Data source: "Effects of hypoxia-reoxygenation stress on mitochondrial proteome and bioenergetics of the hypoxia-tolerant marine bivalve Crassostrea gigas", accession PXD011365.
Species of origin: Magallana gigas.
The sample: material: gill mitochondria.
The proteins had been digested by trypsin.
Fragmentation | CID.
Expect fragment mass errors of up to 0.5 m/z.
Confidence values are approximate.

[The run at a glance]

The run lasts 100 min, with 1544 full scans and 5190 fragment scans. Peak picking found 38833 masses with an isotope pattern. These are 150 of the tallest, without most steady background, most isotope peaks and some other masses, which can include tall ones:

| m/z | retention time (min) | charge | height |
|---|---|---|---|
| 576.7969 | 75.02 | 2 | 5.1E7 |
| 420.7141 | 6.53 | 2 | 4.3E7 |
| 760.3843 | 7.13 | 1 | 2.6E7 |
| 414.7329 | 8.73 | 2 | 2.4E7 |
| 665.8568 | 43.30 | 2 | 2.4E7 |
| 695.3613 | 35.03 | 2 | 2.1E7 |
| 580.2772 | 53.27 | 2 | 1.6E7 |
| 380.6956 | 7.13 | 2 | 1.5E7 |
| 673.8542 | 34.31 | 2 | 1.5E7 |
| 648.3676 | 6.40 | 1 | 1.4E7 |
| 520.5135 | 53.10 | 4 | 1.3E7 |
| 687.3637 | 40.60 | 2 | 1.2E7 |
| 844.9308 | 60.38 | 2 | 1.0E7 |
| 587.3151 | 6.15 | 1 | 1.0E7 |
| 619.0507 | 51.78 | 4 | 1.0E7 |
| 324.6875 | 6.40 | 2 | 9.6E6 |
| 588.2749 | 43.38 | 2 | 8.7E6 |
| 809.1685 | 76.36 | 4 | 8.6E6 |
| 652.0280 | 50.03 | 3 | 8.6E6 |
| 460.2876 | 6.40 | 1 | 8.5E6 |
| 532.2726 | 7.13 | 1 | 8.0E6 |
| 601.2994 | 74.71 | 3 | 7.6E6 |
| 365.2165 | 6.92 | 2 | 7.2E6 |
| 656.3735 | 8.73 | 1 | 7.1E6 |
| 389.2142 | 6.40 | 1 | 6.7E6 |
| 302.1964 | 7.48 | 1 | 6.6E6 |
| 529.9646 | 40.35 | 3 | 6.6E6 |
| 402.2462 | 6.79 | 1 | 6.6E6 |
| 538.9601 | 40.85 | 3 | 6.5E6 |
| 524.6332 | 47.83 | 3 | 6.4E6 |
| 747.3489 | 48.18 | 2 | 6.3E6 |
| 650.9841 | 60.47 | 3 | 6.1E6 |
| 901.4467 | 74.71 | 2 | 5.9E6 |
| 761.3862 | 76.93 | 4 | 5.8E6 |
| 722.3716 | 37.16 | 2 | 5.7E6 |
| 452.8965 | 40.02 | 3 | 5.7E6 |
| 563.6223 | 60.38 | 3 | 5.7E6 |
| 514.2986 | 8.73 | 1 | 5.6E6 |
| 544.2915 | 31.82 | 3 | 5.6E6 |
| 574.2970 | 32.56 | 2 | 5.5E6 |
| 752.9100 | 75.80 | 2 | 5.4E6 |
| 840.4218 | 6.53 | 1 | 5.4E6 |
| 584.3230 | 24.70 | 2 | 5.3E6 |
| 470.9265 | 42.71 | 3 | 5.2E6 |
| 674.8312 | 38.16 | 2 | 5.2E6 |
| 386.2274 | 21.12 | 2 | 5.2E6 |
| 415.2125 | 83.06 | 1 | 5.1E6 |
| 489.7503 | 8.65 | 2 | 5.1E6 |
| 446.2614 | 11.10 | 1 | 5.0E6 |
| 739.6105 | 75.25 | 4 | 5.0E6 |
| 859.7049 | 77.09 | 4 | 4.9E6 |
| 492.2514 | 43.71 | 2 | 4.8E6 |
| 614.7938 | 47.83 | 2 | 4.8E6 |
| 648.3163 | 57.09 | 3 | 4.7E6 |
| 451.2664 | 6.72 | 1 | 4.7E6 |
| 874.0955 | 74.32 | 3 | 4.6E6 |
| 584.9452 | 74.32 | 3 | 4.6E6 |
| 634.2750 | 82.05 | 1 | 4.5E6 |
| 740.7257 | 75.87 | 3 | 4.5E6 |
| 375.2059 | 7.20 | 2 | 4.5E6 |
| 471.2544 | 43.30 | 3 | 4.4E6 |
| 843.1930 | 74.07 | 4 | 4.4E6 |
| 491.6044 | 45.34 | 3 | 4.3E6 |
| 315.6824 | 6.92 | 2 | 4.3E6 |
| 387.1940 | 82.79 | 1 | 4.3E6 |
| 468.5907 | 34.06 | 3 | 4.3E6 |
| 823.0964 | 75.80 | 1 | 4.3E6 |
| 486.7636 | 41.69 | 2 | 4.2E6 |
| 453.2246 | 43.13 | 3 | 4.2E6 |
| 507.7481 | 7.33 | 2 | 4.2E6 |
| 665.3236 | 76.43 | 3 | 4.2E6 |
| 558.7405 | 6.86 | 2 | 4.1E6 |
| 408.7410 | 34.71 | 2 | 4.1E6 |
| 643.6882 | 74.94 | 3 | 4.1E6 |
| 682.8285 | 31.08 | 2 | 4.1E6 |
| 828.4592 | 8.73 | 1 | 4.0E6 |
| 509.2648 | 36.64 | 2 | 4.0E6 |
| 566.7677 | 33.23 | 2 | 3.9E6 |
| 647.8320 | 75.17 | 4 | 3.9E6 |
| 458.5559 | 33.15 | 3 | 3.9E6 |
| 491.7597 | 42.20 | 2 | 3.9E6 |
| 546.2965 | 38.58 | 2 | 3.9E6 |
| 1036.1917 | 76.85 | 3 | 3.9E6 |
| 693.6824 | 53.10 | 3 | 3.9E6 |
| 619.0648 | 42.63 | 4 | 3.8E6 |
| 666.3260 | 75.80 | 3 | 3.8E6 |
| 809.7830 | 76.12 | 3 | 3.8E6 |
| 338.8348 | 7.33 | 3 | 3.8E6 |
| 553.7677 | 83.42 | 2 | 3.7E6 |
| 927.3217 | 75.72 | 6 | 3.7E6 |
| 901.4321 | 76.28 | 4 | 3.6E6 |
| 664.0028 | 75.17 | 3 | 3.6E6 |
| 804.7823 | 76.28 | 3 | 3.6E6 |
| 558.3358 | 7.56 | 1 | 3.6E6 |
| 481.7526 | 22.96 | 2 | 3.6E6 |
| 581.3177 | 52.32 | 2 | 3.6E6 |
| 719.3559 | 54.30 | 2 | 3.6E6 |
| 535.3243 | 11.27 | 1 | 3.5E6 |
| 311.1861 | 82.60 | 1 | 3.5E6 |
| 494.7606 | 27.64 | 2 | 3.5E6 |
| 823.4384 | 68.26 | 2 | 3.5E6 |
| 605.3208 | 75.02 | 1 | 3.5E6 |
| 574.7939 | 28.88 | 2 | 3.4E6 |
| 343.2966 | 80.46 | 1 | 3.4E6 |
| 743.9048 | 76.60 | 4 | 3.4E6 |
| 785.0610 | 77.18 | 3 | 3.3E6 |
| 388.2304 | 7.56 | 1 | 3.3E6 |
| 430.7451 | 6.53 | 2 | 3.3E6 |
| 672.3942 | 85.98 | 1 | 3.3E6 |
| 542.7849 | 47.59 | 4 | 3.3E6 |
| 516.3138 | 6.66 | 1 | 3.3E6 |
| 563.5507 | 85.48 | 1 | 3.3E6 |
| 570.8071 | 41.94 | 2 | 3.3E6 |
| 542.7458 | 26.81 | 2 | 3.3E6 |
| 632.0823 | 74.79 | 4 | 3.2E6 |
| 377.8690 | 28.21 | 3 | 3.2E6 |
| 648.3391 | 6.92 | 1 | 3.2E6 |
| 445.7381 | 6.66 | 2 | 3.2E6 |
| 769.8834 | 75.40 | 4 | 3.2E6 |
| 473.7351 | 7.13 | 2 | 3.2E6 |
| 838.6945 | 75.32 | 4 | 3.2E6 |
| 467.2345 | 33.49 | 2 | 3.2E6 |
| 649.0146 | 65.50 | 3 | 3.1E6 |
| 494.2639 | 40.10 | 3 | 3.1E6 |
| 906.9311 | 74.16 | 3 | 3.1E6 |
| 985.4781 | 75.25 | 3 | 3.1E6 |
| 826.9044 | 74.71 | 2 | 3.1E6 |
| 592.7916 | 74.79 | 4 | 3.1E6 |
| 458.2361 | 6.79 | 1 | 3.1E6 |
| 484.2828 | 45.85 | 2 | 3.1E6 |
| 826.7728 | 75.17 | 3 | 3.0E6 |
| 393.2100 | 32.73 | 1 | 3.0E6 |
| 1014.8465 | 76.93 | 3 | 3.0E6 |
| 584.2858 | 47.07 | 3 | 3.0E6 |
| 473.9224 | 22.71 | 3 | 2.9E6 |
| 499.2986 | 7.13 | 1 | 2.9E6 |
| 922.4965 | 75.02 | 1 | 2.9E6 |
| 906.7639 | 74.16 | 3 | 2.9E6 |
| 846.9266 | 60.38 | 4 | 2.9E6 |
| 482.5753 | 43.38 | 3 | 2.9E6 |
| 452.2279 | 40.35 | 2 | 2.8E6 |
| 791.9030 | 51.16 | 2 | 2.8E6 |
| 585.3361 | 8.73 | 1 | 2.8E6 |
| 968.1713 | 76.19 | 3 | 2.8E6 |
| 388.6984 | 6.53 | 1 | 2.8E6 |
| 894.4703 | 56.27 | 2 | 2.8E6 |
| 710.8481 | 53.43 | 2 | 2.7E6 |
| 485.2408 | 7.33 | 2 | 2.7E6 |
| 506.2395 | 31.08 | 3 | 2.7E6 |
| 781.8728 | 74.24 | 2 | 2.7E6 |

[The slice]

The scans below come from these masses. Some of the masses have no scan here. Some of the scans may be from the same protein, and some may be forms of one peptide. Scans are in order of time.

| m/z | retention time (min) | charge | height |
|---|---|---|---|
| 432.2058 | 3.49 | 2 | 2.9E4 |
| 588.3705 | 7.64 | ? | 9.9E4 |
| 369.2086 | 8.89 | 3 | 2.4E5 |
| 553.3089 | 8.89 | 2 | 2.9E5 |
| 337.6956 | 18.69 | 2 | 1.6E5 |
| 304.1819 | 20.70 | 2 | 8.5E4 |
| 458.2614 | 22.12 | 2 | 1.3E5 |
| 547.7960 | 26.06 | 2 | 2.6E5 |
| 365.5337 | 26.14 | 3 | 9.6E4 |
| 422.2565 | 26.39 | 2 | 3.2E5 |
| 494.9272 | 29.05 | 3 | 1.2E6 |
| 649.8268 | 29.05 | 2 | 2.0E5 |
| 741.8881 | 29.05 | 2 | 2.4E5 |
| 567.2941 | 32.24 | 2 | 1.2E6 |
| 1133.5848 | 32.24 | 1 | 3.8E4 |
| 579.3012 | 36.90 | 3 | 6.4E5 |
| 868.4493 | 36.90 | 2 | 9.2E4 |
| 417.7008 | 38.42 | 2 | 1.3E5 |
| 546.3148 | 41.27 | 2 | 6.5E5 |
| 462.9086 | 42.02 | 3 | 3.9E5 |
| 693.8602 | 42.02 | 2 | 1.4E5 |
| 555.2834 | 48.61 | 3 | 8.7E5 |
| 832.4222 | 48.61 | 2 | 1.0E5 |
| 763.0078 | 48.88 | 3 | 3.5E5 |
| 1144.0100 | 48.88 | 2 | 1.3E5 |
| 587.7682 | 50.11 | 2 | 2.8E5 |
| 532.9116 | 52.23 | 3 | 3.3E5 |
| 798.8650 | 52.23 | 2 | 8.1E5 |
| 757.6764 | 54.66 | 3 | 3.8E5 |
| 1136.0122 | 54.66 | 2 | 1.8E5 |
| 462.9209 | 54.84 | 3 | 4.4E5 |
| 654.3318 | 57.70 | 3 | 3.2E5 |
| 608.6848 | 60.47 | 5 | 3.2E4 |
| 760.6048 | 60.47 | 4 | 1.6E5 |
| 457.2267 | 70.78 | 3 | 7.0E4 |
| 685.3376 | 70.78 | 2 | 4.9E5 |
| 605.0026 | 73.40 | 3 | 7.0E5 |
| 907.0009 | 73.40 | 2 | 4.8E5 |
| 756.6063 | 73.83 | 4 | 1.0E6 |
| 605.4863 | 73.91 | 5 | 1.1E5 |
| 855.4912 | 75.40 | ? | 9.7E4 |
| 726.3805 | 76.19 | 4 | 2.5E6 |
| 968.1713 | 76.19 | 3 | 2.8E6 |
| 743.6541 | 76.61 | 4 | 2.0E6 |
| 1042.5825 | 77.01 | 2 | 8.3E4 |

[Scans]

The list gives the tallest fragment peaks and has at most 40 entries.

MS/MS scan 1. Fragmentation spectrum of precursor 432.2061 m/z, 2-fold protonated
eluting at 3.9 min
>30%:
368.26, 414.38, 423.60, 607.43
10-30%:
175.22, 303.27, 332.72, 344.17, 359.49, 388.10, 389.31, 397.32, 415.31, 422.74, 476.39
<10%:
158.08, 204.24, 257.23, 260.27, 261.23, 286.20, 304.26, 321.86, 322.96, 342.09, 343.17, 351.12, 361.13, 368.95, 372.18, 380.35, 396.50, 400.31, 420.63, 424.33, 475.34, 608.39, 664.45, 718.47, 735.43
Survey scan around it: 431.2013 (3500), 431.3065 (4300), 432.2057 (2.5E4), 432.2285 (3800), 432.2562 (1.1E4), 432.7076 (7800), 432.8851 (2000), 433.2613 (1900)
Ion assignments:
- y4, 389.31
- y5, 476.39
- y6, 607.43
- y7, 735.43
- y7^2+, 368.26
- b3, 257.23
- b5, 475.34
- y7-NH3, 718.47
- parent-H2O^2+, 423.60
- y6 iso1, 608.39
Top candidate: GAQMSGGQK [0.98]

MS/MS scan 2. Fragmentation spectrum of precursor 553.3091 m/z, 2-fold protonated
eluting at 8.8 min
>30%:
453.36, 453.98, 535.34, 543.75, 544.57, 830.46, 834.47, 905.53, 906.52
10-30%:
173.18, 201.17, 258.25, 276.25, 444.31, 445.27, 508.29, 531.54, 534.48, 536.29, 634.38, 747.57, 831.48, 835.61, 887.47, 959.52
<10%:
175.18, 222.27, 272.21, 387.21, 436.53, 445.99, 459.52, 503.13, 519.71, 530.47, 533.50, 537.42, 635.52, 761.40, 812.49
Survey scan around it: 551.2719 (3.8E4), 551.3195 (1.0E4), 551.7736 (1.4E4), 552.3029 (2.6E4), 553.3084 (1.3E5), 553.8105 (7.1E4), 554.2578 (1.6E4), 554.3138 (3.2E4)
Ion assignments:
- y2, 276.25
- y4, 533.50
- y5, 634.38
- y6, 747.57
- y7, 834.47
- y8, 905.53
- y8^2+, 453.36
- y9^2+, 503.13
- b2, 201.17
- b3, 272.21
- b8, 830.46
- b9, 959.52
- y2-H2O, 258.25
- y3-H2O, 387.21
- y8-H2O, 887.47
- b8-H2O, 812.49
- a2, 173.18
- a5 or y8-H2O^2+, 444.31
- parent-H2O^2+, 544.57
- y5 iso1, 635.52
- b8 iso1, 831.48
- y7 iso1, 835.61
- y8 iso1, 906.52
Top candidate: TVASLTKEEK [0.99]

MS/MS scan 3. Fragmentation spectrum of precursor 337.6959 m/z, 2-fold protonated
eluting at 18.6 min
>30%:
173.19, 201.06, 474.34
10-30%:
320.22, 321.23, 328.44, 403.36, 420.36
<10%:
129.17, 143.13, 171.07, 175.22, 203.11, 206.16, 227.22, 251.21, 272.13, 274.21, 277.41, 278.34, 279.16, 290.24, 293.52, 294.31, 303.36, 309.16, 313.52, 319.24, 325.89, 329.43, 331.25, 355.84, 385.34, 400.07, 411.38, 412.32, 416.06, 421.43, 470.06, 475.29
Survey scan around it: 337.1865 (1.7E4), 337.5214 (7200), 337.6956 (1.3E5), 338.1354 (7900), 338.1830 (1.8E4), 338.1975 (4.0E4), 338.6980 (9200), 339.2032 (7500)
Ion assignments: no assignments
Top candidate: unknown

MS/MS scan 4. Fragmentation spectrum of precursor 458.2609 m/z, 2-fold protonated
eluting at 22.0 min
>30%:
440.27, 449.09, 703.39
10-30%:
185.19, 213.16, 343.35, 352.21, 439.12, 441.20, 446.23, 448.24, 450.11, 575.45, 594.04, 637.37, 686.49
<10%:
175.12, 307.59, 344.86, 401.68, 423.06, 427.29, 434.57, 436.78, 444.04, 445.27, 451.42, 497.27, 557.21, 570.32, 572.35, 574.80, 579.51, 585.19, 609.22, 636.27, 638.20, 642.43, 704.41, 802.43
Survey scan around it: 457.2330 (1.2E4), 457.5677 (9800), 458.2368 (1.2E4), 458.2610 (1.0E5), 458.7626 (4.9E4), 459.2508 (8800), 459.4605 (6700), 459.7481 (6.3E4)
Ion assignments:
- y4, 446.23
- y5, 575.45
- y6, 703.39
- y6^2+, 352.21
- y7, 802.43
- b2, 213.16
- y5-H2O, 557.21
- y6-NH3, 686.49
- y6-H2O^2+, 343.35
- b6-H2O, 636.27
- b6-NH3, 637.37
- a2, 185.19
- parent-H2O^2+, 449.09
- b6-NH3 iso1, 638.20
- y6 iso1, 704.41
Top candidate: IVQEALDK [0.95]

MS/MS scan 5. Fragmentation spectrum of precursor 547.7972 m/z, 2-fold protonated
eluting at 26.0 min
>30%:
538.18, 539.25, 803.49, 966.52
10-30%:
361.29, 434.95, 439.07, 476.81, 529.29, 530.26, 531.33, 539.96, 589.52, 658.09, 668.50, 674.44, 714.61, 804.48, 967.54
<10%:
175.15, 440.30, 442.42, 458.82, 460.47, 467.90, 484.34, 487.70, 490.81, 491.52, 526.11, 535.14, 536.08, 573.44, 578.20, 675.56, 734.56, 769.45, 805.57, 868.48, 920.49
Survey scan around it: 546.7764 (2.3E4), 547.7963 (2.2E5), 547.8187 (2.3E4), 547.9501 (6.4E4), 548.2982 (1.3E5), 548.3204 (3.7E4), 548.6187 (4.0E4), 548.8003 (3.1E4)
Ion assignments:
- y1, 175.15
- y3, 361.29
- y4, 460.47
- y5, 573.44
- y6, 674.44
- y7, 803.49
- y8, 966.52
- b6, 734.56
- b8, 920.49
- parent-H2O^2+, 539.25
- y6 iso1, 675.56
- y7 iso1, 804.48
- y8 iso1, 967.54
Top candidate: KYETLVGER [0.99]

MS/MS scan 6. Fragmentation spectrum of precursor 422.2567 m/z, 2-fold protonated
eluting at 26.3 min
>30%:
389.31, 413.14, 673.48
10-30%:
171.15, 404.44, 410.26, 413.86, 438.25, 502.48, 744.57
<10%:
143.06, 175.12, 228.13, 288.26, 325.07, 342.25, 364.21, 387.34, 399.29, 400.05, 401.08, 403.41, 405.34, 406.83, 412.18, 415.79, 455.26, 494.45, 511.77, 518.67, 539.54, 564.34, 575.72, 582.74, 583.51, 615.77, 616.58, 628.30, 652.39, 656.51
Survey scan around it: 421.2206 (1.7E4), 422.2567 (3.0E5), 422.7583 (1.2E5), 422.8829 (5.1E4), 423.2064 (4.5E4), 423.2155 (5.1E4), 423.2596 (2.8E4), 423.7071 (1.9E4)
Ion assignments:
- y1, 175.12
- y2, 288.26
- y3, 389.31
- y4, 502.48
- y5, 616.58
- y6, 673.48
- y7, 744.57
- b2, 171.15
- b3, 228.13
- b4, 342.25
- b5, 455.26
- y6-NH3, 656.51
- b5-NH3, 438.25
- b7-NH3, 652.39
- parent-H2O^2+, 413.14
Top candidate: VAGNITLR [0.99]

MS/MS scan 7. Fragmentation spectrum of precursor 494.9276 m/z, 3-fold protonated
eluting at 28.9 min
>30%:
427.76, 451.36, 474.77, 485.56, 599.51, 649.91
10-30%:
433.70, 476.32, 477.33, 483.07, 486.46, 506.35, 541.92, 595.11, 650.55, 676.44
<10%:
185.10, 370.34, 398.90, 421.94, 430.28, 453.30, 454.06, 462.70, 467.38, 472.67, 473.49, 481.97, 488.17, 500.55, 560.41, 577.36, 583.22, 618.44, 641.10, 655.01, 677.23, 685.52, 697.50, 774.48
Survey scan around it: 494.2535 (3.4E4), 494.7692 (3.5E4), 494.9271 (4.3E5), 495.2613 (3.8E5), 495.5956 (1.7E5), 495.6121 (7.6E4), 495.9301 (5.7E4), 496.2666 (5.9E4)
Ion assignments:
- y6, 560.41
- y7, 697.50
- y8^2+, 398.90
- y10^2+, 506.35
- y11^2+, 541.92
- y12^2+, 599.51
- y13^2+, 649.91
- y13^3+, 433.70
- y14^2+, 685.52
- b2, 185.10
- b14^2+, 655.01
- y14-H2O^2+, 676.44
Top candidate: LATDASQVHGISGAR [0.99]

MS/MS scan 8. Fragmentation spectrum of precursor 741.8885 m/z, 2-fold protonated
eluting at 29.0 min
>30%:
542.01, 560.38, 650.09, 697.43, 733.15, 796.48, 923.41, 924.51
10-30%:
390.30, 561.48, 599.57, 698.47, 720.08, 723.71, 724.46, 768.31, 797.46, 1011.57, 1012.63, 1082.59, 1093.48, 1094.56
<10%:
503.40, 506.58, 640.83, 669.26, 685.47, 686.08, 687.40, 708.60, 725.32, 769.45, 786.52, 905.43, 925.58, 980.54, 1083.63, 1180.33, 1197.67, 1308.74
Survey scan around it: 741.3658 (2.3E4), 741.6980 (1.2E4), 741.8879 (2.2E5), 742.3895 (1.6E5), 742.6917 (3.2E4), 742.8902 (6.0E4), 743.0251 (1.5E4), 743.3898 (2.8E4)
Same neutral mass as scan 7, in a different charge state and at about the same time. The peaks in common include scan 7's y6, y7, y10^2+, y11^2+, y12^2+, y13^2+ and y14^2+.
Ion assignments:
- y4, 390.30
- y5, 503.40
- y6, 560.38
- y7, 697.43
- y8, 796.48
- y9, 924.51
- y10, 1011.57
- y10^2+, 506.58
- y11, 1082.59
- y11^2+, 542.01
- y12, 1197.67
- y12^2+, 599.57
- y13^2+, 650.09
- y14^2+, 685.47
- b7, 687.40
- b8, 786.52
- b9, 923.41
- b10, 980.54
- b11, 1093.48
- b14, 1308.74
- y13-H2O^2+, 640.83
- b7-H2O, 669.26
- b9-H2O, 905.43
- parent-H2O^2+, 733.15
- y6 iso1, 561.48
- y7 iso1, 698.47
- y8 iso1, 797.46
- y9 iso1, 925.58
- y10 iso1, 1012.63
- y11 iso1, 1083.63
- b11 iso1, 1094.56
Top candidate: LATDASQVHGISGAR [0.99]

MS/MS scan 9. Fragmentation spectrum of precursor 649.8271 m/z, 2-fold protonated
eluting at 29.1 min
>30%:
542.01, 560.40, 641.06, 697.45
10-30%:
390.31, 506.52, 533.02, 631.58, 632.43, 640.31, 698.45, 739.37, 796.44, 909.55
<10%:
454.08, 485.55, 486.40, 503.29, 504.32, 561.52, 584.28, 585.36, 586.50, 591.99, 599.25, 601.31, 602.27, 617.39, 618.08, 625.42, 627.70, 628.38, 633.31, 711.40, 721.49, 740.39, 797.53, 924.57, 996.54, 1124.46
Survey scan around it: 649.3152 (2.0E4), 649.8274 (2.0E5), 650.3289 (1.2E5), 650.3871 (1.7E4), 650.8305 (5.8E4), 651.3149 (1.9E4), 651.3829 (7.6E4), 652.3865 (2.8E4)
Compared with scan 7, the neutral mass is about 184.12 Da lighter. The two peak together, so the shorter may have broken off the longer in the ion source. Shared peaks include scan 7's y6, y7, y10^2+ and y11^2+.
Ion assignments:
- y4, 390.31
- y6, 560.40
- y7, 697.45
- y9, 924.57
- y10^2+, 506.52
- y11^2+, 542.01
- b6, 602.27
- b7, 739.37
- b9, 909.55
- b10, 996.54
- b12, 1124.46
- y11-H2O^2+, 533.02
- b6-H2O, 584.28
- b6-NH3, 585.36
- b7-H2O, 721.49
- a7, 711.40
- b8 or y8, 796.44
- parent-H2O^2+, 641.06
- y6 iso1, 561.52
- b6-NH3 iso1, 586.50
- y7 iso1, 698.45
- b7 iso1, 740.39
Top candidate: TDASQVHGISGAR [0.99]

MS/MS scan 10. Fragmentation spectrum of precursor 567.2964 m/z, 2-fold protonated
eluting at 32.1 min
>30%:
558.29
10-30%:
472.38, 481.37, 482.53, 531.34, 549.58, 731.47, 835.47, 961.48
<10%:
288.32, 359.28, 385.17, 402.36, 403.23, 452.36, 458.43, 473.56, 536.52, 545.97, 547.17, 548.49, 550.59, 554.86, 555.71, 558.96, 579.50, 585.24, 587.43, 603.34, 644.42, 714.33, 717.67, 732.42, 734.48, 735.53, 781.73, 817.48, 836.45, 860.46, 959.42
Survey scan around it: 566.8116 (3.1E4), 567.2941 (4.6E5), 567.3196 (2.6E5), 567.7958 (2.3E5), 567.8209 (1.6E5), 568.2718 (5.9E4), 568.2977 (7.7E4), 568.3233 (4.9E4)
Ion assignments:
- y2, 288.32
- y3, 402.36
- y4, 531.34
- y5, 644.42
- y6, 731.47
- y7, 860.46
- y8, 961.48
- y8^2+, 481.37
- b4, 403.23
- b6, 603.34
- b7, 732.42
- b9, 959.42
- b6-H2O, 585.24
- y8-H2O^2+ or b5-H2O, 472.38
- parent-H2O^2+, 558.29
Top candidate: TATESIENIR [0.99]

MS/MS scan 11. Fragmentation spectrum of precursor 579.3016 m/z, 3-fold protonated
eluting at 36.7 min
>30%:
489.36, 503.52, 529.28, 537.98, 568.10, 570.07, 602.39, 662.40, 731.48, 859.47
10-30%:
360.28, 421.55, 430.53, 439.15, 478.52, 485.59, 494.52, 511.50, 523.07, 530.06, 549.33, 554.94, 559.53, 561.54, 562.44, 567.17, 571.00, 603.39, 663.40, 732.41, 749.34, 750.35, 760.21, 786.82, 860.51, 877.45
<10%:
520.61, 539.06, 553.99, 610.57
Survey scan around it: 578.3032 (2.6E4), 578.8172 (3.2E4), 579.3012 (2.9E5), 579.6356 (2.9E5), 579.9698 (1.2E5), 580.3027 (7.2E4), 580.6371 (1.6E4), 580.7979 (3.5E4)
Ion assignments:
- y4, 360.28
- y5, 489.36
- y6, 602.39
- y7, 731.48
- y8, 859.47
- y10^2+, 537.98
- b5, 549.33
- b6, 662.40
- b7, 749.34
- b8, 877.45
- b9^2+, 503.52
- b10^2+, 568.10
- b14^2+, 760.21
- y8^2+ or b8-H2O^2+, 430.53
- y9^2+ or b9-H2O^2+, 494.52
- y6 iso1, 603.39
- b6 iso1, 663.40
- b7 iso1, 750.35
- y8 iso1, 860.51
Top candidate: YGKEAISQQEIEAAAK [0.99]

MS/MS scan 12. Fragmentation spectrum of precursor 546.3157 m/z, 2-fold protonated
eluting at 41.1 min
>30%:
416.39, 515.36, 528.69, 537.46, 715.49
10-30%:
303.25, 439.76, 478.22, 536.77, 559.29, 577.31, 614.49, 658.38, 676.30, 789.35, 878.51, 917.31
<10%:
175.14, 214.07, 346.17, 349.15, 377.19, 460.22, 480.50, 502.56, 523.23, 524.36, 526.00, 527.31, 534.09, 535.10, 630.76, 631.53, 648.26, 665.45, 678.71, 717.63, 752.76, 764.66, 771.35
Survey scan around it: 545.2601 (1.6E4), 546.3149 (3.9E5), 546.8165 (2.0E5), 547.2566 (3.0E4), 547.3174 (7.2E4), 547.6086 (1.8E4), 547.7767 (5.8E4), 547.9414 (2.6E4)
Ion assignments:
- y1, 175.14
- y2, 303.25
- y3, 416.39
- y4, 515.36
- y5, 614.49
- y6, 715.49
- y7, 878.51
- y7^2+, 439.76
- b3, 214.07
- b4, 377.19
- b5, 478.22
- b6, 577.31
- b7, 676.30
- b8, 789.35
- b5-H2O, 460.22
- b6-H2O, 559.29
- b7-H2O, 658.38
- a4, 349.15
- parent-H2O^2+, 537.46
Top candidate: GGVYTVVIQR [0.99]

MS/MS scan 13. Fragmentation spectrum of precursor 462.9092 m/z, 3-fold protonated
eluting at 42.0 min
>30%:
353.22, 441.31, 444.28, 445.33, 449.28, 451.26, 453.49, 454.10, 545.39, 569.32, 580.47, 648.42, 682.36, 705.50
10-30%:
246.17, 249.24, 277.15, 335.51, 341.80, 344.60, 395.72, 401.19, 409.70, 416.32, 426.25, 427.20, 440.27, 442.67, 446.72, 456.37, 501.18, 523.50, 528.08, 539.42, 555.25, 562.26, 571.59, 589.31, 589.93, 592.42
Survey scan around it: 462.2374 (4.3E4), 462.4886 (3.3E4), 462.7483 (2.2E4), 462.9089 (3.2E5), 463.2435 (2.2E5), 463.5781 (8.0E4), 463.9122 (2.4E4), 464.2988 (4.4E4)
Ion assignments:
- y3, 441.31
- y4, 569.32
- y5, 682.36
- y5^2+, 341.80
- y9^2+, 580.47
- b6, 705.50
- b6^2+, 353.22
- b7^2+, 409.70
- b9^2+, 555.25
Top candidate: NLKGYELQYMK [0.99]

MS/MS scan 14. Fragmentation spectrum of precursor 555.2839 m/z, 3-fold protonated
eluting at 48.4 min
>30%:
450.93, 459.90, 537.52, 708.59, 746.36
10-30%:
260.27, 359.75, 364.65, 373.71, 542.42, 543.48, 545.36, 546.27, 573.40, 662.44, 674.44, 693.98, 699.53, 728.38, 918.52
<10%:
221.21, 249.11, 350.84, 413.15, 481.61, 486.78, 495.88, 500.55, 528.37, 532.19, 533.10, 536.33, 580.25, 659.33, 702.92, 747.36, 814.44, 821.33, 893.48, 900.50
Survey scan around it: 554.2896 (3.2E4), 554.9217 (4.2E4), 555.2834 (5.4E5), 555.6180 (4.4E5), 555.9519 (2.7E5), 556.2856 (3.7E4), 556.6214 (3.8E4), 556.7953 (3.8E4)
Ion assignments:
- y2, 260.27
- y5, 573.40
- y6, 674.44
- y8, 918.52
- y8^2+, 459.90
- y13^2+, 708.59
- b2, 249.11
- b7, 746.36
- b7^2+, 373.71
- b9^2+, 495.88
- b10^2+, 546.27
- b13^2+, 702.92
- y8-H2O, 900.50
- y8-H2O^2+, 450.93
- y13-H2O^2+, 699.53
- b7-H2O, 728.38
- b9-H2O^2+, 486.78
- b10-H2O^2+, 537.52
- b13-H2O^2+, 693.98
- a2, 221.21
- b7 iso1, 747.36
Top candidate: TFSSHSVPFTPTDLK [0.90]

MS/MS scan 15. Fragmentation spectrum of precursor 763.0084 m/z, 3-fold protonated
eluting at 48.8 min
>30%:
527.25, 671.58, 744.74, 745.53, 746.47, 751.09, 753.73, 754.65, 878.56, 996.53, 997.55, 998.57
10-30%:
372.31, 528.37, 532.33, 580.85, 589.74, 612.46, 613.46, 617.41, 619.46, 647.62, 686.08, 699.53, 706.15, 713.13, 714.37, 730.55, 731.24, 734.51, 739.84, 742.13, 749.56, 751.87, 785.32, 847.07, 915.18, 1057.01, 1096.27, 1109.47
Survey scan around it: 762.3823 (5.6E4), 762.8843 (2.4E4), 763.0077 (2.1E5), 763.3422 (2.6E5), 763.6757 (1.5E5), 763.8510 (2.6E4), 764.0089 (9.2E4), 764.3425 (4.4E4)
Ion assignments:
- y4, 532.33
- y5, 619.46
- y6, 734.51
- y10^2+, 589.74
- y15^2+, 847.07
- b10, 996.53
- b11, 1109.47
- b14^2+, 713.13
- b17^2+, 878.56
- b20^2+, 1057.01
- y10-H2O^2+, 580.85
- b8-H2O, 749.56
Top candidate: SGTTTFTANDIGEEEDSPM[Oxidation]IR [0.90]

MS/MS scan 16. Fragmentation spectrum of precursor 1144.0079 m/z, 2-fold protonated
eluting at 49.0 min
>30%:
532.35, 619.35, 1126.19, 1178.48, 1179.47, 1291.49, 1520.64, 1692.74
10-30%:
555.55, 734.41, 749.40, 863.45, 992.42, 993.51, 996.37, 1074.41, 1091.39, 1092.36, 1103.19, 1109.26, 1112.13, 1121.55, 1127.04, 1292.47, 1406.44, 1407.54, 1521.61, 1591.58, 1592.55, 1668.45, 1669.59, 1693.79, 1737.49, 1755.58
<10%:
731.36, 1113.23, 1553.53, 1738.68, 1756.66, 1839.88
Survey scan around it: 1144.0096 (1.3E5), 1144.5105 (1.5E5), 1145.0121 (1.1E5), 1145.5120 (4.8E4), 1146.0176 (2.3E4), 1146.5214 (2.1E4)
Same neutral mass as scan 15, at another charge and at about the same time. The peaks in common include scan 15's b10, b11, y4, y5 and y6.
Ion assignments:
- y4, 532.35
- y5, 619.35
- y6, 734.41
- y8, 992.42
- y9, 1121.55
- y10, 1178.48
- y11, 1291.49
- y12, 1406.44
- y13, 1520.64
- y14, 1591.58
- y15, 1692.74
- y16, 1839.88
- b10, 996.37
- b11, 1109.26
- b15, 1553.53
- b16, 1668.45
- b17, 1755.58
- b8-H2O, 749.40
- b11-H2O, 1091.39
- y7 or b9-H2O, 863.45
- y8 iso1, 993.51
- b11-H2O iso1, 1092.36
- y10 iso1, 1179.47
- y11 iso1, 1292.47
- y13 iso1, 1521.61
- y14 iso1, 1592.55
- b16 iso1, 1669.59
- y15 iso1, 1693.79
- b17 iso1, 1756.66
Top candidate: SGTTTFTANDIGEEEDSPM[Oxidation]IR [0.99]

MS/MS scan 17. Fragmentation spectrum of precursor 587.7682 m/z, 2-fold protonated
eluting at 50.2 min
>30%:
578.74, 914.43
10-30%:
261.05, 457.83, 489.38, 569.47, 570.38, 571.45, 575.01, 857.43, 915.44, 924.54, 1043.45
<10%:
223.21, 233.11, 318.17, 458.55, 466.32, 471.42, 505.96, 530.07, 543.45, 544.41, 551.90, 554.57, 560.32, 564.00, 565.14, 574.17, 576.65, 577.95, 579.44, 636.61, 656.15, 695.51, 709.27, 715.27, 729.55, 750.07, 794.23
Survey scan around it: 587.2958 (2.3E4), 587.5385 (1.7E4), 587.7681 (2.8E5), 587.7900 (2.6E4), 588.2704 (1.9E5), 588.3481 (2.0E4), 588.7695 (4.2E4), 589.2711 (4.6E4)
Ion assignments:
- y4, 466.32
- y7, 857.43
- y8, 914.43
- y8^2+, 457.83
- y9, 1043.45
- b2, 261.05
- b3, 318.17
- b6, 709.27
- b5-H2O, 560.32
- a2, 233.11
- parent-H2O^2+, 578.74
- y8 iso1, 915.44
Top candidate: MEGPYMFATK [0.99]

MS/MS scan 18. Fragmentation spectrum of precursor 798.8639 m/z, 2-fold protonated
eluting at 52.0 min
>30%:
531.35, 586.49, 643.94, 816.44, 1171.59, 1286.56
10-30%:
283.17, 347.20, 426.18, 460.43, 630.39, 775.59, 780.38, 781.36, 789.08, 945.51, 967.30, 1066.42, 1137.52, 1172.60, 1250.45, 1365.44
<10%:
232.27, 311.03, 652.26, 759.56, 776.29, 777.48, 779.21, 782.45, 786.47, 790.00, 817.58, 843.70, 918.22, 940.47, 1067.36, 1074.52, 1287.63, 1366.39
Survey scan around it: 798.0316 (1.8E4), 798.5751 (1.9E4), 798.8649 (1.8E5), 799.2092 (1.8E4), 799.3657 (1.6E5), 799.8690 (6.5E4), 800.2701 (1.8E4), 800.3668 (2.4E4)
Ion assignments:
- y2, 232.27
- y3, 347.20
- y4, 460.43
- y5, 531.35
- y6, 630.39
- y7, 759.56
- y8, 816.44
- y9, 945.51
- y10, 1074.52
- y11, 1171.59
- y11^2+, 586.49
- y12, 1286.56
- y12^2+, 643.94
- b2, 311.03
- b3, 426.18
- b5, 652.26
- b6, 781.36
- b8, 967.30
- b9, 1066.42
- b10, 1137.52
- b11, 1250.45
- a2, 283.17
- b6 iso1, 782.45
- y8 iso1, 817.58
- b9 iso1, 1067.36
- y11 iso1, 1172.60
- y12 iso1, 1287.63
Top candidate: FYDPEEGEVALDGR [0.99]

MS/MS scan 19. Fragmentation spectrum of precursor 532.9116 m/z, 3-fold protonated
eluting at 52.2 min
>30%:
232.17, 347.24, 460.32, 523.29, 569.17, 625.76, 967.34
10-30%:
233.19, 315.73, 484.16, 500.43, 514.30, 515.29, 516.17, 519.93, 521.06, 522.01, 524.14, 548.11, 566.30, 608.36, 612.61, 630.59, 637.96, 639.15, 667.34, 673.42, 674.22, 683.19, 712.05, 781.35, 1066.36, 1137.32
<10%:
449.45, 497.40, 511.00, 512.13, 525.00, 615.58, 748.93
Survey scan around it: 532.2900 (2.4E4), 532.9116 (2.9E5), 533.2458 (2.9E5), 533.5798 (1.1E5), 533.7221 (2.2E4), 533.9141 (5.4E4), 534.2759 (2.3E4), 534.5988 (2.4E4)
Same neutral mass as scan 18, in a different charge state and at about the same time. The peaks in common include scan 18's b6, b8, b9, y2, y3 and y4.
Ion assignments:
- y2, 232.17
- y3, 347.24
- y4, 460.32
- y6^2+, 315.73
- b4, 523.29
- b6, 781.35
- b8, 967.34
- b8^2+, 484.16
- b9, 1066.36
- b10^2+, 569.17
- b11^2+, 625.76
- b13^2+, 712.05
- y5-NH3, 514.30
Top candidate: FYDPEEGEVALDGR [0.99]

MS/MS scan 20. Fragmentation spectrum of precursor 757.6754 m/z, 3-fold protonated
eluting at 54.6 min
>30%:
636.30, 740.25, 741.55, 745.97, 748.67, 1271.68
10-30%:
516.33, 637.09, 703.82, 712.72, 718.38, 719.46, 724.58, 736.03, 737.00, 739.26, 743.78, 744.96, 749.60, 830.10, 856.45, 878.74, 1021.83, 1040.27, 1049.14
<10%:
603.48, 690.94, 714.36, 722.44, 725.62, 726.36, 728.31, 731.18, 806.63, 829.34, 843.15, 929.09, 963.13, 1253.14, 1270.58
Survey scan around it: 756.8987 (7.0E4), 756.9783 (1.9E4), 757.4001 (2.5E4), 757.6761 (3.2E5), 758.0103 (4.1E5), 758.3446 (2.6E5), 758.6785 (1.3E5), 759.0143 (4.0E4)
Compared with scan 16, this peptide measures about 16.00 Da lighter. Moved by the same mass: scan 16's y4 to 516.33, y5 to 603.48, y6 to 718.38.
Ion assignments:
- y4, 516.33
- y5, 603.48
- y6, 718.38
- y17^2+, 963.13
- b14^2+, 712.72
- b17^2+, 878.74
- b20^2+, 1049.14
- y7-H2O, 829.34
- b14-H2O^2+, 703.82
Top candidate: SGTTTFTANDIGEEEDSPMIR [0.60]

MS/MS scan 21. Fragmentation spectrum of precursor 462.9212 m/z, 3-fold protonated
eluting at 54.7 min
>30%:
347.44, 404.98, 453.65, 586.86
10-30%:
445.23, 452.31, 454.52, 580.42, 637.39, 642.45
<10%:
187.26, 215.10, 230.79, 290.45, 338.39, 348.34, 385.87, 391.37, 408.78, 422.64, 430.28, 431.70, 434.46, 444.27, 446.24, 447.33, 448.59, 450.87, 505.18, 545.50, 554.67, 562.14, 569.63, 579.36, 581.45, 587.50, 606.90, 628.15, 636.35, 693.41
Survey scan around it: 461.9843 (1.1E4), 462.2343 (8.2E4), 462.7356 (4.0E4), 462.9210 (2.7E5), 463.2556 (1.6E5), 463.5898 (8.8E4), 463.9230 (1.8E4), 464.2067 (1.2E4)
Ion assignments:
- y5, 579.36
- y7^2+, 391.37
- y10^2+, 586.86
- y11^2+, 637.39
- b2, 215.10
- b7^2+, 404.98
Top candidate: ITYLDAMHVPVK [0.99]

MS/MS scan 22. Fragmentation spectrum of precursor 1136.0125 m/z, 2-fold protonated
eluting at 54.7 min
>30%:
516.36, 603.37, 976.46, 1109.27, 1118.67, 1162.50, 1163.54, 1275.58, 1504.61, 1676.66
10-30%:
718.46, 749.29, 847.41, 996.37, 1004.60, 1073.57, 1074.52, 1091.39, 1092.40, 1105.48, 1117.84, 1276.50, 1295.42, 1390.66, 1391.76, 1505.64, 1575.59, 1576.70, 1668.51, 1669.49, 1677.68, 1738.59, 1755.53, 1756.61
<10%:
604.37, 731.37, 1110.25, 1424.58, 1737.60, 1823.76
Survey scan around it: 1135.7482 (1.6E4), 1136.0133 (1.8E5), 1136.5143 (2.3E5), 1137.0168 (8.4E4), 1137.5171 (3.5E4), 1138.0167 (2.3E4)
Compared with scan 16, the neutral mass is about 15.99 Da lighter. Recurring here: scan 16's b10. Shifted by that mass: that scan's y4 to 516.36, y5 to 603.37, y6 to 718.46, y8 to 976.46, y9 to 1105.48.
Ion assignments:
- y4, 516.36
- y5, 603.37
- y6, 718.46
- y7, 847.41
- y8, 976.46
- y9, 1105.48
- y10, 1162.50
- y11, 1275.58
- y12, 1390.66
- y13, 1504.61
- y14, 1575.59
- y15, 1676.66
- y16, 1823.76
- b10, 996.37
- b14, 1424.58
- y18-H2O^2+, 1004.60
- b8-H2O, 749.29
- y5 iso1, 604.37
- y10 iso1, 1163.54
- y11 iso1, 1276.50
- y12 iso1, 1391.76
- y13 iso1, 1505.64
- y14 iso1, 1576.70
- y15 iso1, 1677.68
Top candidate: SGTTTFTANDIGEEEDSPMIR [0.99]

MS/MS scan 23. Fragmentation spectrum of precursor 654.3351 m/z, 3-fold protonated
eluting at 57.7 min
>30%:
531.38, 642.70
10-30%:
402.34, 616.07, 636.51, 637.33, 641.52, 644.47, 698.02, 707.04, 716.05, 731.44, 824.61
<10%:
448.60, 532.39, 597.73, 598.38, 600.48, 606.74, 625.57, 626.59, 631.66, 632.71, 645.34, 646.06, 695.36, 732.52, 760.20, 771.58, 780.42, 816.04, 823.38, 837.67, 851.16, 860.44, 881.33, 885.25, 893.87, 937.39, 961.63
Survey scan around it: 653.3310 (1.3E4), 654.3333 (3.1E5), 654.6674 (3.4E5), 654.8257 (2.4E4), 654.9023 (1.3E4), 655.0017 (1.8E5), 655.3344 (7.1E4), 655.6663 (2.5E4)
Relative to scan 10, this peptide measures about 827.41 Da heavier. Shared peaks include scan 10's y3, y4, y5, y6, y7 and y8.
Ion assignments:
- y3, 402.34
- y4, 531.38
- y5, 644.47
- y6, 731.44
- y7, 860.44
- y8, 961.63
- y11^2+, 631.66
- y13^2+, 695.36
- y14^2+, 760.20
- y15^2+, 824.61
- b12^2+, 616.07
- b14^2+, 716.05
- b15^2+, 780.42
- b16^2+, 837.67
- b17^2+, 893.87
- b14-H2O^2+, 707.04
- y4 iso1, 532.39
- y5 iso1, 645.34
- y6 iso1, 732.52
Top candidate: EALEEAGKTATESIENIR [0.99]

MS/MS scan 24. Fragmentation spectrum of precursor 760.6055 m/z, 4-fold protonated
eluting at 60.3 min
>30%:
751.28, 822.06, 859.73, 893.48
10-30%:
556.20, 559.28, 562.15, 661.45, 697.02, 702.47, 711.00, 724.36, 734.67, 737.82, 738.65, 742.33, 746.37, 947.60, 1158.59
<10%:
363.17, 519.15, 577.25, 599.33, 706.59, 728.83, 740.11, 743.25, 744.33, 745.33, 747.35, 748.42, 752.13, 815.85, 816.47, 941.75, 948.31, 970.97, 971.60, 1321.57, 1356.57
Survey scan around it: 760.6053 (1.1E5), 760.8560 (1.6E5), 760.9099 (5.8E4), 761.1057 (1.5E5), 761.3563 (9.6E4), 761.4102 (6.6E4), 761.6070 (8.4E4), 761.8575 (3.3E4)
Ion assignments:
- y15^3+, 519.15
- y16^3+, 562.15
- y18^2+, 970.97
- y19^3+, 697.02
- y20^3+, 734.67
- y21^2+, 1158.59
- y22^3+, 822.06
- y23^3+, 859.73
- y24^3+, 893.48
- y25^3+, 947.60
- b4, 363.17
- b6, 577.25
- b7, 724.36
- b12, 1356.57
- b6-H2O, 559.28
Top candidate: GAAYTIFDLM[Oxidation]EQEPHIDSSSDAGEKPSK [0.90]

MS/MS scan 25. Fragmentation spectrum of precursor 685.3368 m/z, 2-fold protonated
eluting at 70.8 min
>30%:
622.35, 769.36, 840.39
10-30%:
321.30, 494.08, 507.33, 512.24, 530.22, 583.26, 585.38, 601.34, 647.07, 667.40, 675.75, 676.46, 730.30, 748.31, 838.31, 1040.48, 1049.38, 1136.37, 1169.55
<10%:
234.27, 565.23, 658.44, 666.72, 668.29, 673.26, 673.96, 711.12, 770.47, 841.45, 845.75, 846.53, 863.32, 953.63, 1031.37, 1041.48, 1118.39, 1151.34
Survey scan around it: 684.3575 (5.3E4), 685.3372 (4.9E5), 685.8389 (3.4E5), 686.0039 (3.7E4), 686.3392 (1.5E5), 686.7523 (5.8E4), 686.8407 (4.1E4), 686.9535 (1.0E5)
Ion assignments:
- y2, 234.27
- y3, 321.30
- y4, 507.33
- y5, 622.35
- y6, 769.36
- y7, 840.39
- y8, 953.63
- y9, 1040.48
- y10, 1169.55
- y10^2+, 585.38
- b5, 530.22
- b6, 601.34
- b7, 748.31
- b8, 863.32
- b9, 1049.38
- b10, 1136.37
- y10-H2O, 1151.34
- b5-H2O, 512.24
- b6-H2O, 583.26
- b7-H2O, 730.30
- b9-H2O, 1031.37
- b10-H2O, 1118.39
- parent-H2O^2+, 676.46
- y6 iso1, 770.47
- y7 iso1, 841.45
- y9 iso1, 1041.48
Top candidate: SIESLAFDWSSK [0.99]

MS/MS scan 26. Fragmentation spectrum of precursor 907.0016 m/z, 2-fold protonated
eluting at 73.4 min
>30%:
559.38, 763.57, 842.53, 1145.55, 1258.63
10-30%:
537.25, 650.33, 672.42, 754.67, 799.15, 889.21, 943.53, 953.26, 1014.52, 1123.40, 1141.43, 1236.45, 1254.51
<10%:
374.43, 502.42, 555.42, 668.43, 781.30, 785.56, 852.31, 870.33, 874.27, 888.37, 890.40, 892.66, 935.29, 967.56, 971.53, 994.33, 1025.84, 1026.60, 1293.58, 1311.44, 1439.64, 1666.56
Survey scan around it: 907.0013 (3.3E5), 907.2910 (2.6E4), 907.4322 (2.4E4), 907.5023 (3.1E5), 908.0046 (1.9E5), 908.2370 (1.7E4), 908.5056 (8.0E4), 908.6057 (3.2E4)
Ion assignments:
- y4, 502.42
- y5, 559.38
- y6, 672.42
- y7, 785.56
- y8, 842.53
- y9, 943.53
- y10, 1014.52
- y11, 1145.55
- y12, 1258.63
- y15^2+, 763.57
- b6, 555.42
- b7, 668.43
- b9, 870.33
- b10, 971.53
- b12, 1141.43
- b13, 1254.51
- b14, 1311.44
- b15, 1439.64
- b6-H2O, 537.25
- b7-H2O, 650.33
- b8-H2O, 781.30
- b9-H2O, 852.31
- b10-H2O, 953.26
- b12-H2O, 1123.40
- b13-H2O, 1236.45
- b14-H2O, 1293.58
- b8 or y16^2+, 799.15
Top candidate: ESAPGIIMATGIIGQNLK [0.99]

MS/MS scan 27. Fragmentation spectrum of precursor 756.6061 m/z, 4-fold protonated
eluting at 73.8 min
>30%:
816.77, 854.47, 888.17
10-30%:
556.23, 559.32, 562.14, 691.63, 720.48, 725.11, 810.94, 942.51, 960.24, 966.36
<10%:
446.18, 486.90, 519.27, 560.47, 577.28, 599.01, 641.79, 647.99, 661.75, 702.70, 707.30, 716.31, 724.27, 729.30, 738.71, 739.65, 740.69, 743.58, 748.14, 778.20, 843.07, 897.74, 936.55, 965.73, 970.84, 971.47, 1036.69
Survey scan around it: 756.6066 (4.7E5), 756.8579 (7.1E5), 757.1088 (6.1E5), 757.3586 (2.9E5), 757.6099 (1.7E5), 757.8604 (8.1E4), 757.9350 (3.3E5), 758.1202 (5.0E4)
Against scan 24, this peptide measures about 16.00 Da lighter. The peaks in common include scan 24's b6, b7 and y16^3+. Moved by the same mass, divided by the ion's charge: that scan's y19^3+ to 691.63, y22^3+ to 816.77, y23^3+ to 854.47, y24^3+ to 888.17, y25^3+ to 942.51.
Ion assignments:
- y7, 716.31
- y16^3+, 562.14
- y19^2+, 1036.69
- y19^3+, 691.63
- y22^3+, 816.77
- y23^3+, 854.47
- y24^3+, 888.17
- y25^3+, 942.51
- b6, 577.28
- b7, 724.27
- b17^2+, 966.36
- y14-H2O^2+, 720.48
- b5-H2O, 446.18
- b6-H2O, 559.32
- y14^2+ or y20^3+, 729.30
- b6-H2O iso1, 560.47
Top candidate: GAAYTIFDLMEQEPHIDSSSDAGEKPSK [0.99]

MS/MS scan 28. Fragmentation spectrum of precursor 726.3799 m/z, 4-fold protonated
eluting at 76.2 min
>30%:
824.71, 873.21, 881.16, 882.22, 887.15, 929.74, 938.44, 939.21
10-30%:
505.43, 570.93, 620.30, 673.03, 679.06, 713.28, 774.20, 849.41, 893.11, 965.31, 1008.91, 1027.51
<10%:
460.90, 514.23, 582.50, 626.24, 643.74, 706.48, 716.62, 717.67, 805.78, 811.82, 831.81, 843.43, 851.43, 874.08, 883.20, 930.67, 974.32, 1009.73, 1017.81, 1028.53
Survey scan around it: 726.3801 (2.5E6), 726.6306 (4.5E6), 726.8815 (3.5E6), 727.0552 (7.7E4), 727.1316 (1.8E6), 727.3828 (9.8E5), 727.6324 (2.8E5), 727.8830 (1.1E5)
Ion assignments:
- y13^2+, 716.62
- y14^2+, 774.20
- y15^2+, 824.71
- y16^2+, 882.22
- y17^2+, 938.44
- y17^3+, 626.24
- y18^2+, 974.32
- y19^2+, 1017.81
- y25^3+, 893.11
- b10, 1027.51
- b11^2+, 570.93
- b8-H2O, 851.43
- b13^2+ or y19^3+, 679.06
- b10 iso1, 1028.53
Top candidate: ILLLDEATSALDTDSESVVQEALDKAR [0.90]

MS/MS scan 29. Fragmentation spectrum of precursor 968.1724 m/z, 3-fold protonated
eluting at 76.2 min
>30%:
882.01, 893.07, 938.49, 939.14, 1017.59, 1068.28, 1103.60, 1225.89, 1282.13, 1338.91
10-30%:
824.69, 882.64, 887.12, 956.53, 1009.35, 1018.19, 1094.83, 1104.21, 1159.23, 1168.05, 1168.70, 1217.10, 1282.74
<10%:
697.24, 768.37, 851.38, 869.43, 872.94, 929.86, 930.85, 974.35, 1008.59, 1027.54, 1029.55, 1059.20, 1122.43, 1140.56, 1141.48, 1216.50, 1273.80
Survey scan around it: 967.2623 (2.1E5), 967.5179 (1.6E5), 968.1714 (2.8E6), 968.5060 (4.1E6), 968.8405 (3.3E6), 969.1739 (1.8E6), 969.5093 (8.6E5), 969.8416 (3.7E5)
Same neutral mass as scan 28, at another charge and at about the same time. The peaks in common include that scan's b10, y15^2+, y16^2+, y17^2+, y19^2+ and y25^3+.
Ion assignments:
- y9, 1029.55
- y15^2+, 824.69
- y16^2+, 882.01
- y17^2+, 938.49
- y19^2+, 1017.59
- y20^2+, 1068.28
- y21^2+, 1103.60
- y22^2+, 1168.05
- y23^2+, 1225.89
- y24^2+, 1282.13
- y25^2+, 1338.91
- y25^3+, 893.07
- b6, 697.24
- b7, 768.37
- b8, 869.43
- b9, 956.53
- b10, 1027.54
- b11, 1140.56
- y16-H2O^2+, 872.94
- y19-H2O^2+, 1008.59
- y20-H2O^2+, 1059.20
- y22-H2O^2+, 1159.23
- y23-H2O^2+, 1216.50
- b8-H2O, 851.38
- b11 iso1, 1141.48
Top candidate: ILLLDEATSALDTDSESVVQEALDKAR [0.99]

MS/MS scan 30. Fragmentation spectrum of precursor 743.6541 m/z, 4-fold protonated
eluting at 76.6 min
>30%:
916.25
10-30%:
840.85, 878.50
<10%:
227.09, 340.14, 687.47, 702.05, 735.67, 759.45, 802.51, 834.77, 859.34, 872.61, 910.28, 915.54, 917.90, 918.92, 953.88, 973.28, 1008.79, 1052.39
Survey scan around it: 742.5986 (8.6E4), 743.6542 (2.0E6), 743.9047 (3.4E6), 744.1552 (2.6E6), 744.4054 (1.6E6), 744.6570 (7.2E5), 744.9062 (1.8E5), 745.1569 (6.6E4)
Ion assignments:
- y7, 802.51
- y16^2+, 916.25
- y23^3+, 840.85
- y24^3+, 878.50
- y26^3+, 953.88
Top candidate: ILLLDEATSALDTESEKIVQEALDKAR [0.99]

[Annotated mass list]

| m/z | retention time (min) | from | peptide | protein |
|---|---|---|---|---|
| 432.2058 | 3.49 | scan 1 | GAQMSGGQK | Multidrug resistance protein 1 (A0A8W8MIK6) |
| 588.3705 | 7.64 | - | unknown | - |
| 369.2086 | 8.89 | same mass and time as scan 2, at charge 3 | TVASLTKEEK | Multidrug resistance protein 1 (A0A8W8MIK6) |
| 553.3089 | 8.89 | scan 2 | TVASLTKEEK | Multidrug resistance protein 1 (A0A8W8MIK6) |
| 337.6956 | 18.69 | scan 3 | unknown | - |
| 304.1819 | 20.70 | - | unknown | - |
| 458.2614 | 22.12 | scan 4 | IVQEALDK | Multidrug resistance protein 1 (A0A8W8MIK6) |
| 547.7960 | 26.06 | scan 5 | KYETLVGER | Multidrug resistance protein 1 (A0A8W8MIK6) |
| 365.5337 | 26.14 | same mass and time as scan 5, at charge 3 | KYETLVGER | Multidrug resistance protein 1 (A0A8W8MIK6) |
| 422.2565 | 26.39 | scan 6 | VAGNITLR | Multidrug resistance protein 1 (A0A8W8MIK6) |
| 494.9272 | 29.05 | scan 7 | LATDASQVHGISGAR | Multidrug resistance protein 1 (A0A8W8MIK6) |
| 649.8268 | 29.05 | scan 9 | TDASQVHGISGAR | Multidrug resistance protein 1 (A0A8W8MIK6) |
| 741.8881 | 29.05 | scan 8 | LATDASQVHGISGAR | Multidrug resistance protein 1 (A0A8W8MIK6) |
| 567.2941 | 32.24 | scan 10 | TATESIENIR | Multidrug resistance protein 1 (A0A8W8MIK6) |
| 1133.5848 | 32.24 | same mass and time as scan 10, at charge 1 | TATESIENIR | Multidrug resistance protein 1 (A0A8W8MIK6) |
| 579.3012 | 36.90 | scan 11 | YGKEAISQQEIEAAAK | Multidrug resistance protein 1 (A0A8W8MIK6) |
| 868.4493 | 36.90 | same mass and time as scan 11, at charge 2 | YGKEAISQQEIEAAAK | Multidrug resistance protein 1 (A0A8W8MIK6) |
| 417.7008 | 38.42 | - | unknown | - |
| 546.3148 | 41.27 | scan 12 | GGVYTVVIQR | Sortilin-related receptor (K1QXA9) |
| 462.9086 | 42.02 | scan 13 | NLKGYELQYMK | Sortilin-related receptor (K1QXA9) |
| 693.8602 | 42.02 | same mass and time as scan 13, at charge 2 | NLKGYELQYMK | Sortilin-related receptor (K1QXA9) |
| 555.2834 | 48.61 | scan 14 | TFSSHSVPFTPTDLK | Sortilin-related receptor (K1QXA9) |
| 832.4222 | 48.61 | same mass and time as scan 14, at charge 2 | TFSSHSVPFTPTDLK | Sortilin-related receptor (K1QXA9) |
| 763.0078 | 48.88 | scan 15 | SGTTTFTANDIGEEEDSPM[Oxidation]IR | Sortilin-related receptor (K1QXA9) |
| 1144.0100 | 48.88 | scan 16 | SGTTTFTANDIGEEEDSPM[Oxidation]IR | Sortilin-related receptor (K1QXA9) |
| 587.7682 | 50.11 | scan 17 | MEGPYMFATK | Sortilin-related receptor (K1QXA9) |
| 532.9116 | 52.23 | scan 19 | FYDPEEGEVALDGR | Multidrug resistance protein 1 (A0A8W8MIK6) |
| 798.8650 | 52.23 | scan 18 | FYDPEEGEVALDGR | Multidrug resistance protein 1 (A0A8W8MIK6) |
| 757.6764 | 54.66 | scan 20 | SGTTTFTANDIGEEEDSPMIR (uncertain) | Sortilin-related receptor (K1QXA9), if the peptide is right |
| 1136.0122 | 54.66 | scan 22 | SGTTTFTANDIGEEEDSPMIR | Sortilin-related receptor (K1QXA9) |
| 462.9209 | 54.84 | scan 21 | ITYLDAMHVPVK | Sortilin-related receptor (K1QXA9) |
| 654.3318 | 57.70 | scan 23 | EALEEAGKTATESIENIR | Multidrug resistance protein 1 (A0A8W8MIK6) |
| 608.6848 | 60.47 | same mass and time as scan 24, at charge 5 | GAAYTIFDLM[Oxidation]EQEPHIDSSSDAGEKPSK | Multidrug resistance protein 1 (A0A8W8MIK6) |
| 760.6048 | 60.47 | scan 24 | GAAYTIFDLM[Oxidation]EQEPHIDSSSDAGEKPSK | Multidrug resistance protein 1 (A0A8W8MIK6) |
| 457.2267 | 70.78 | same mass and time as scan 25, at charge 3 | SIESLAFDWSSK | Sortilin-related receptor (K1QXA9) |
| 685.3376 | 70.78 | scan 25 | SIESLAFDWSSK | Sortilin-related receptor (K1QXA9) |
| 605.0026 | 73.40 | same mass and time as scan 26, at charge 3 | ESAPGIIMATGIIGQNLK | Sortilin-related receptor (K1QXA9) |
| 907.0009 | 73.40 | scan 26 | ESAPGIIMATGIIGQNLK | Sortilin-related receptor (K1QXA9) |
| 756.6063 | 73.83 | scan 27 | GAAYTIFDLMEQEPHIDSSSDAGEKPSK | Multidrug resistance protein 1 (A0A8W8MIK6) |
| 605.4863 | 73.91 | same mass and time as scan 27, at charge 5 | GAAYTIFDLMEQEPHIDSSSDAGEKPSK | Multidrug resistance protein 1 (A0A8W8MIK6) |
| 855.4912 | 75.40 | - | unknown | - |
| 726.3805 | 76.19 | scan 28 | ILLLDEATSALDTDSESVVQEALDKAR | Multidrug resistance protein 1 (A0A8W8MIK6) |
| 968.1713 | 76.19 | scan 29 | ILLLDEATSALDTDSESVVQEALDKAR | Multidrug resistance protein 1 (A0A8W8MIK6) |
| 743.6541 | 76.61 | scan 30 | ILLLDEATSALDTESEKIVQEALDKAR | Multidrug resistance protein 1 (A0A8W8MIK6) |
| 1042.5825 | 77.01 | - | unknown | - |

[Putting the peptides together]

- Scans 1, 2, 4, 5, 6, 7, 8, 9, 10, 11, 18, 19, 23, 24, 27, 28, 29 and 30: 14 peptides of Multidrug resistance protein 1 (A0A8W8MIK6, Magallana gigas). These scans cover residues 443-478, 526-539, 573-588, 602-619, 634-660, 908-922, 978-1005 and 1286-1312 of its 1370 residues.
- Scans 12, 13, 14, 15, 16, 17, 21, 22, 25 and 26: 8 peptides of Sortilin-related receptor (CGI_10011205, K1QXA9, Magallana gigas). These scans cover residues 184-198, 289-298, 458-475, 796-807, 1620-1631, 1861-1870, 1924-1934 and 2054-2074 of its 2085 residues. Scan 20 may belong here too.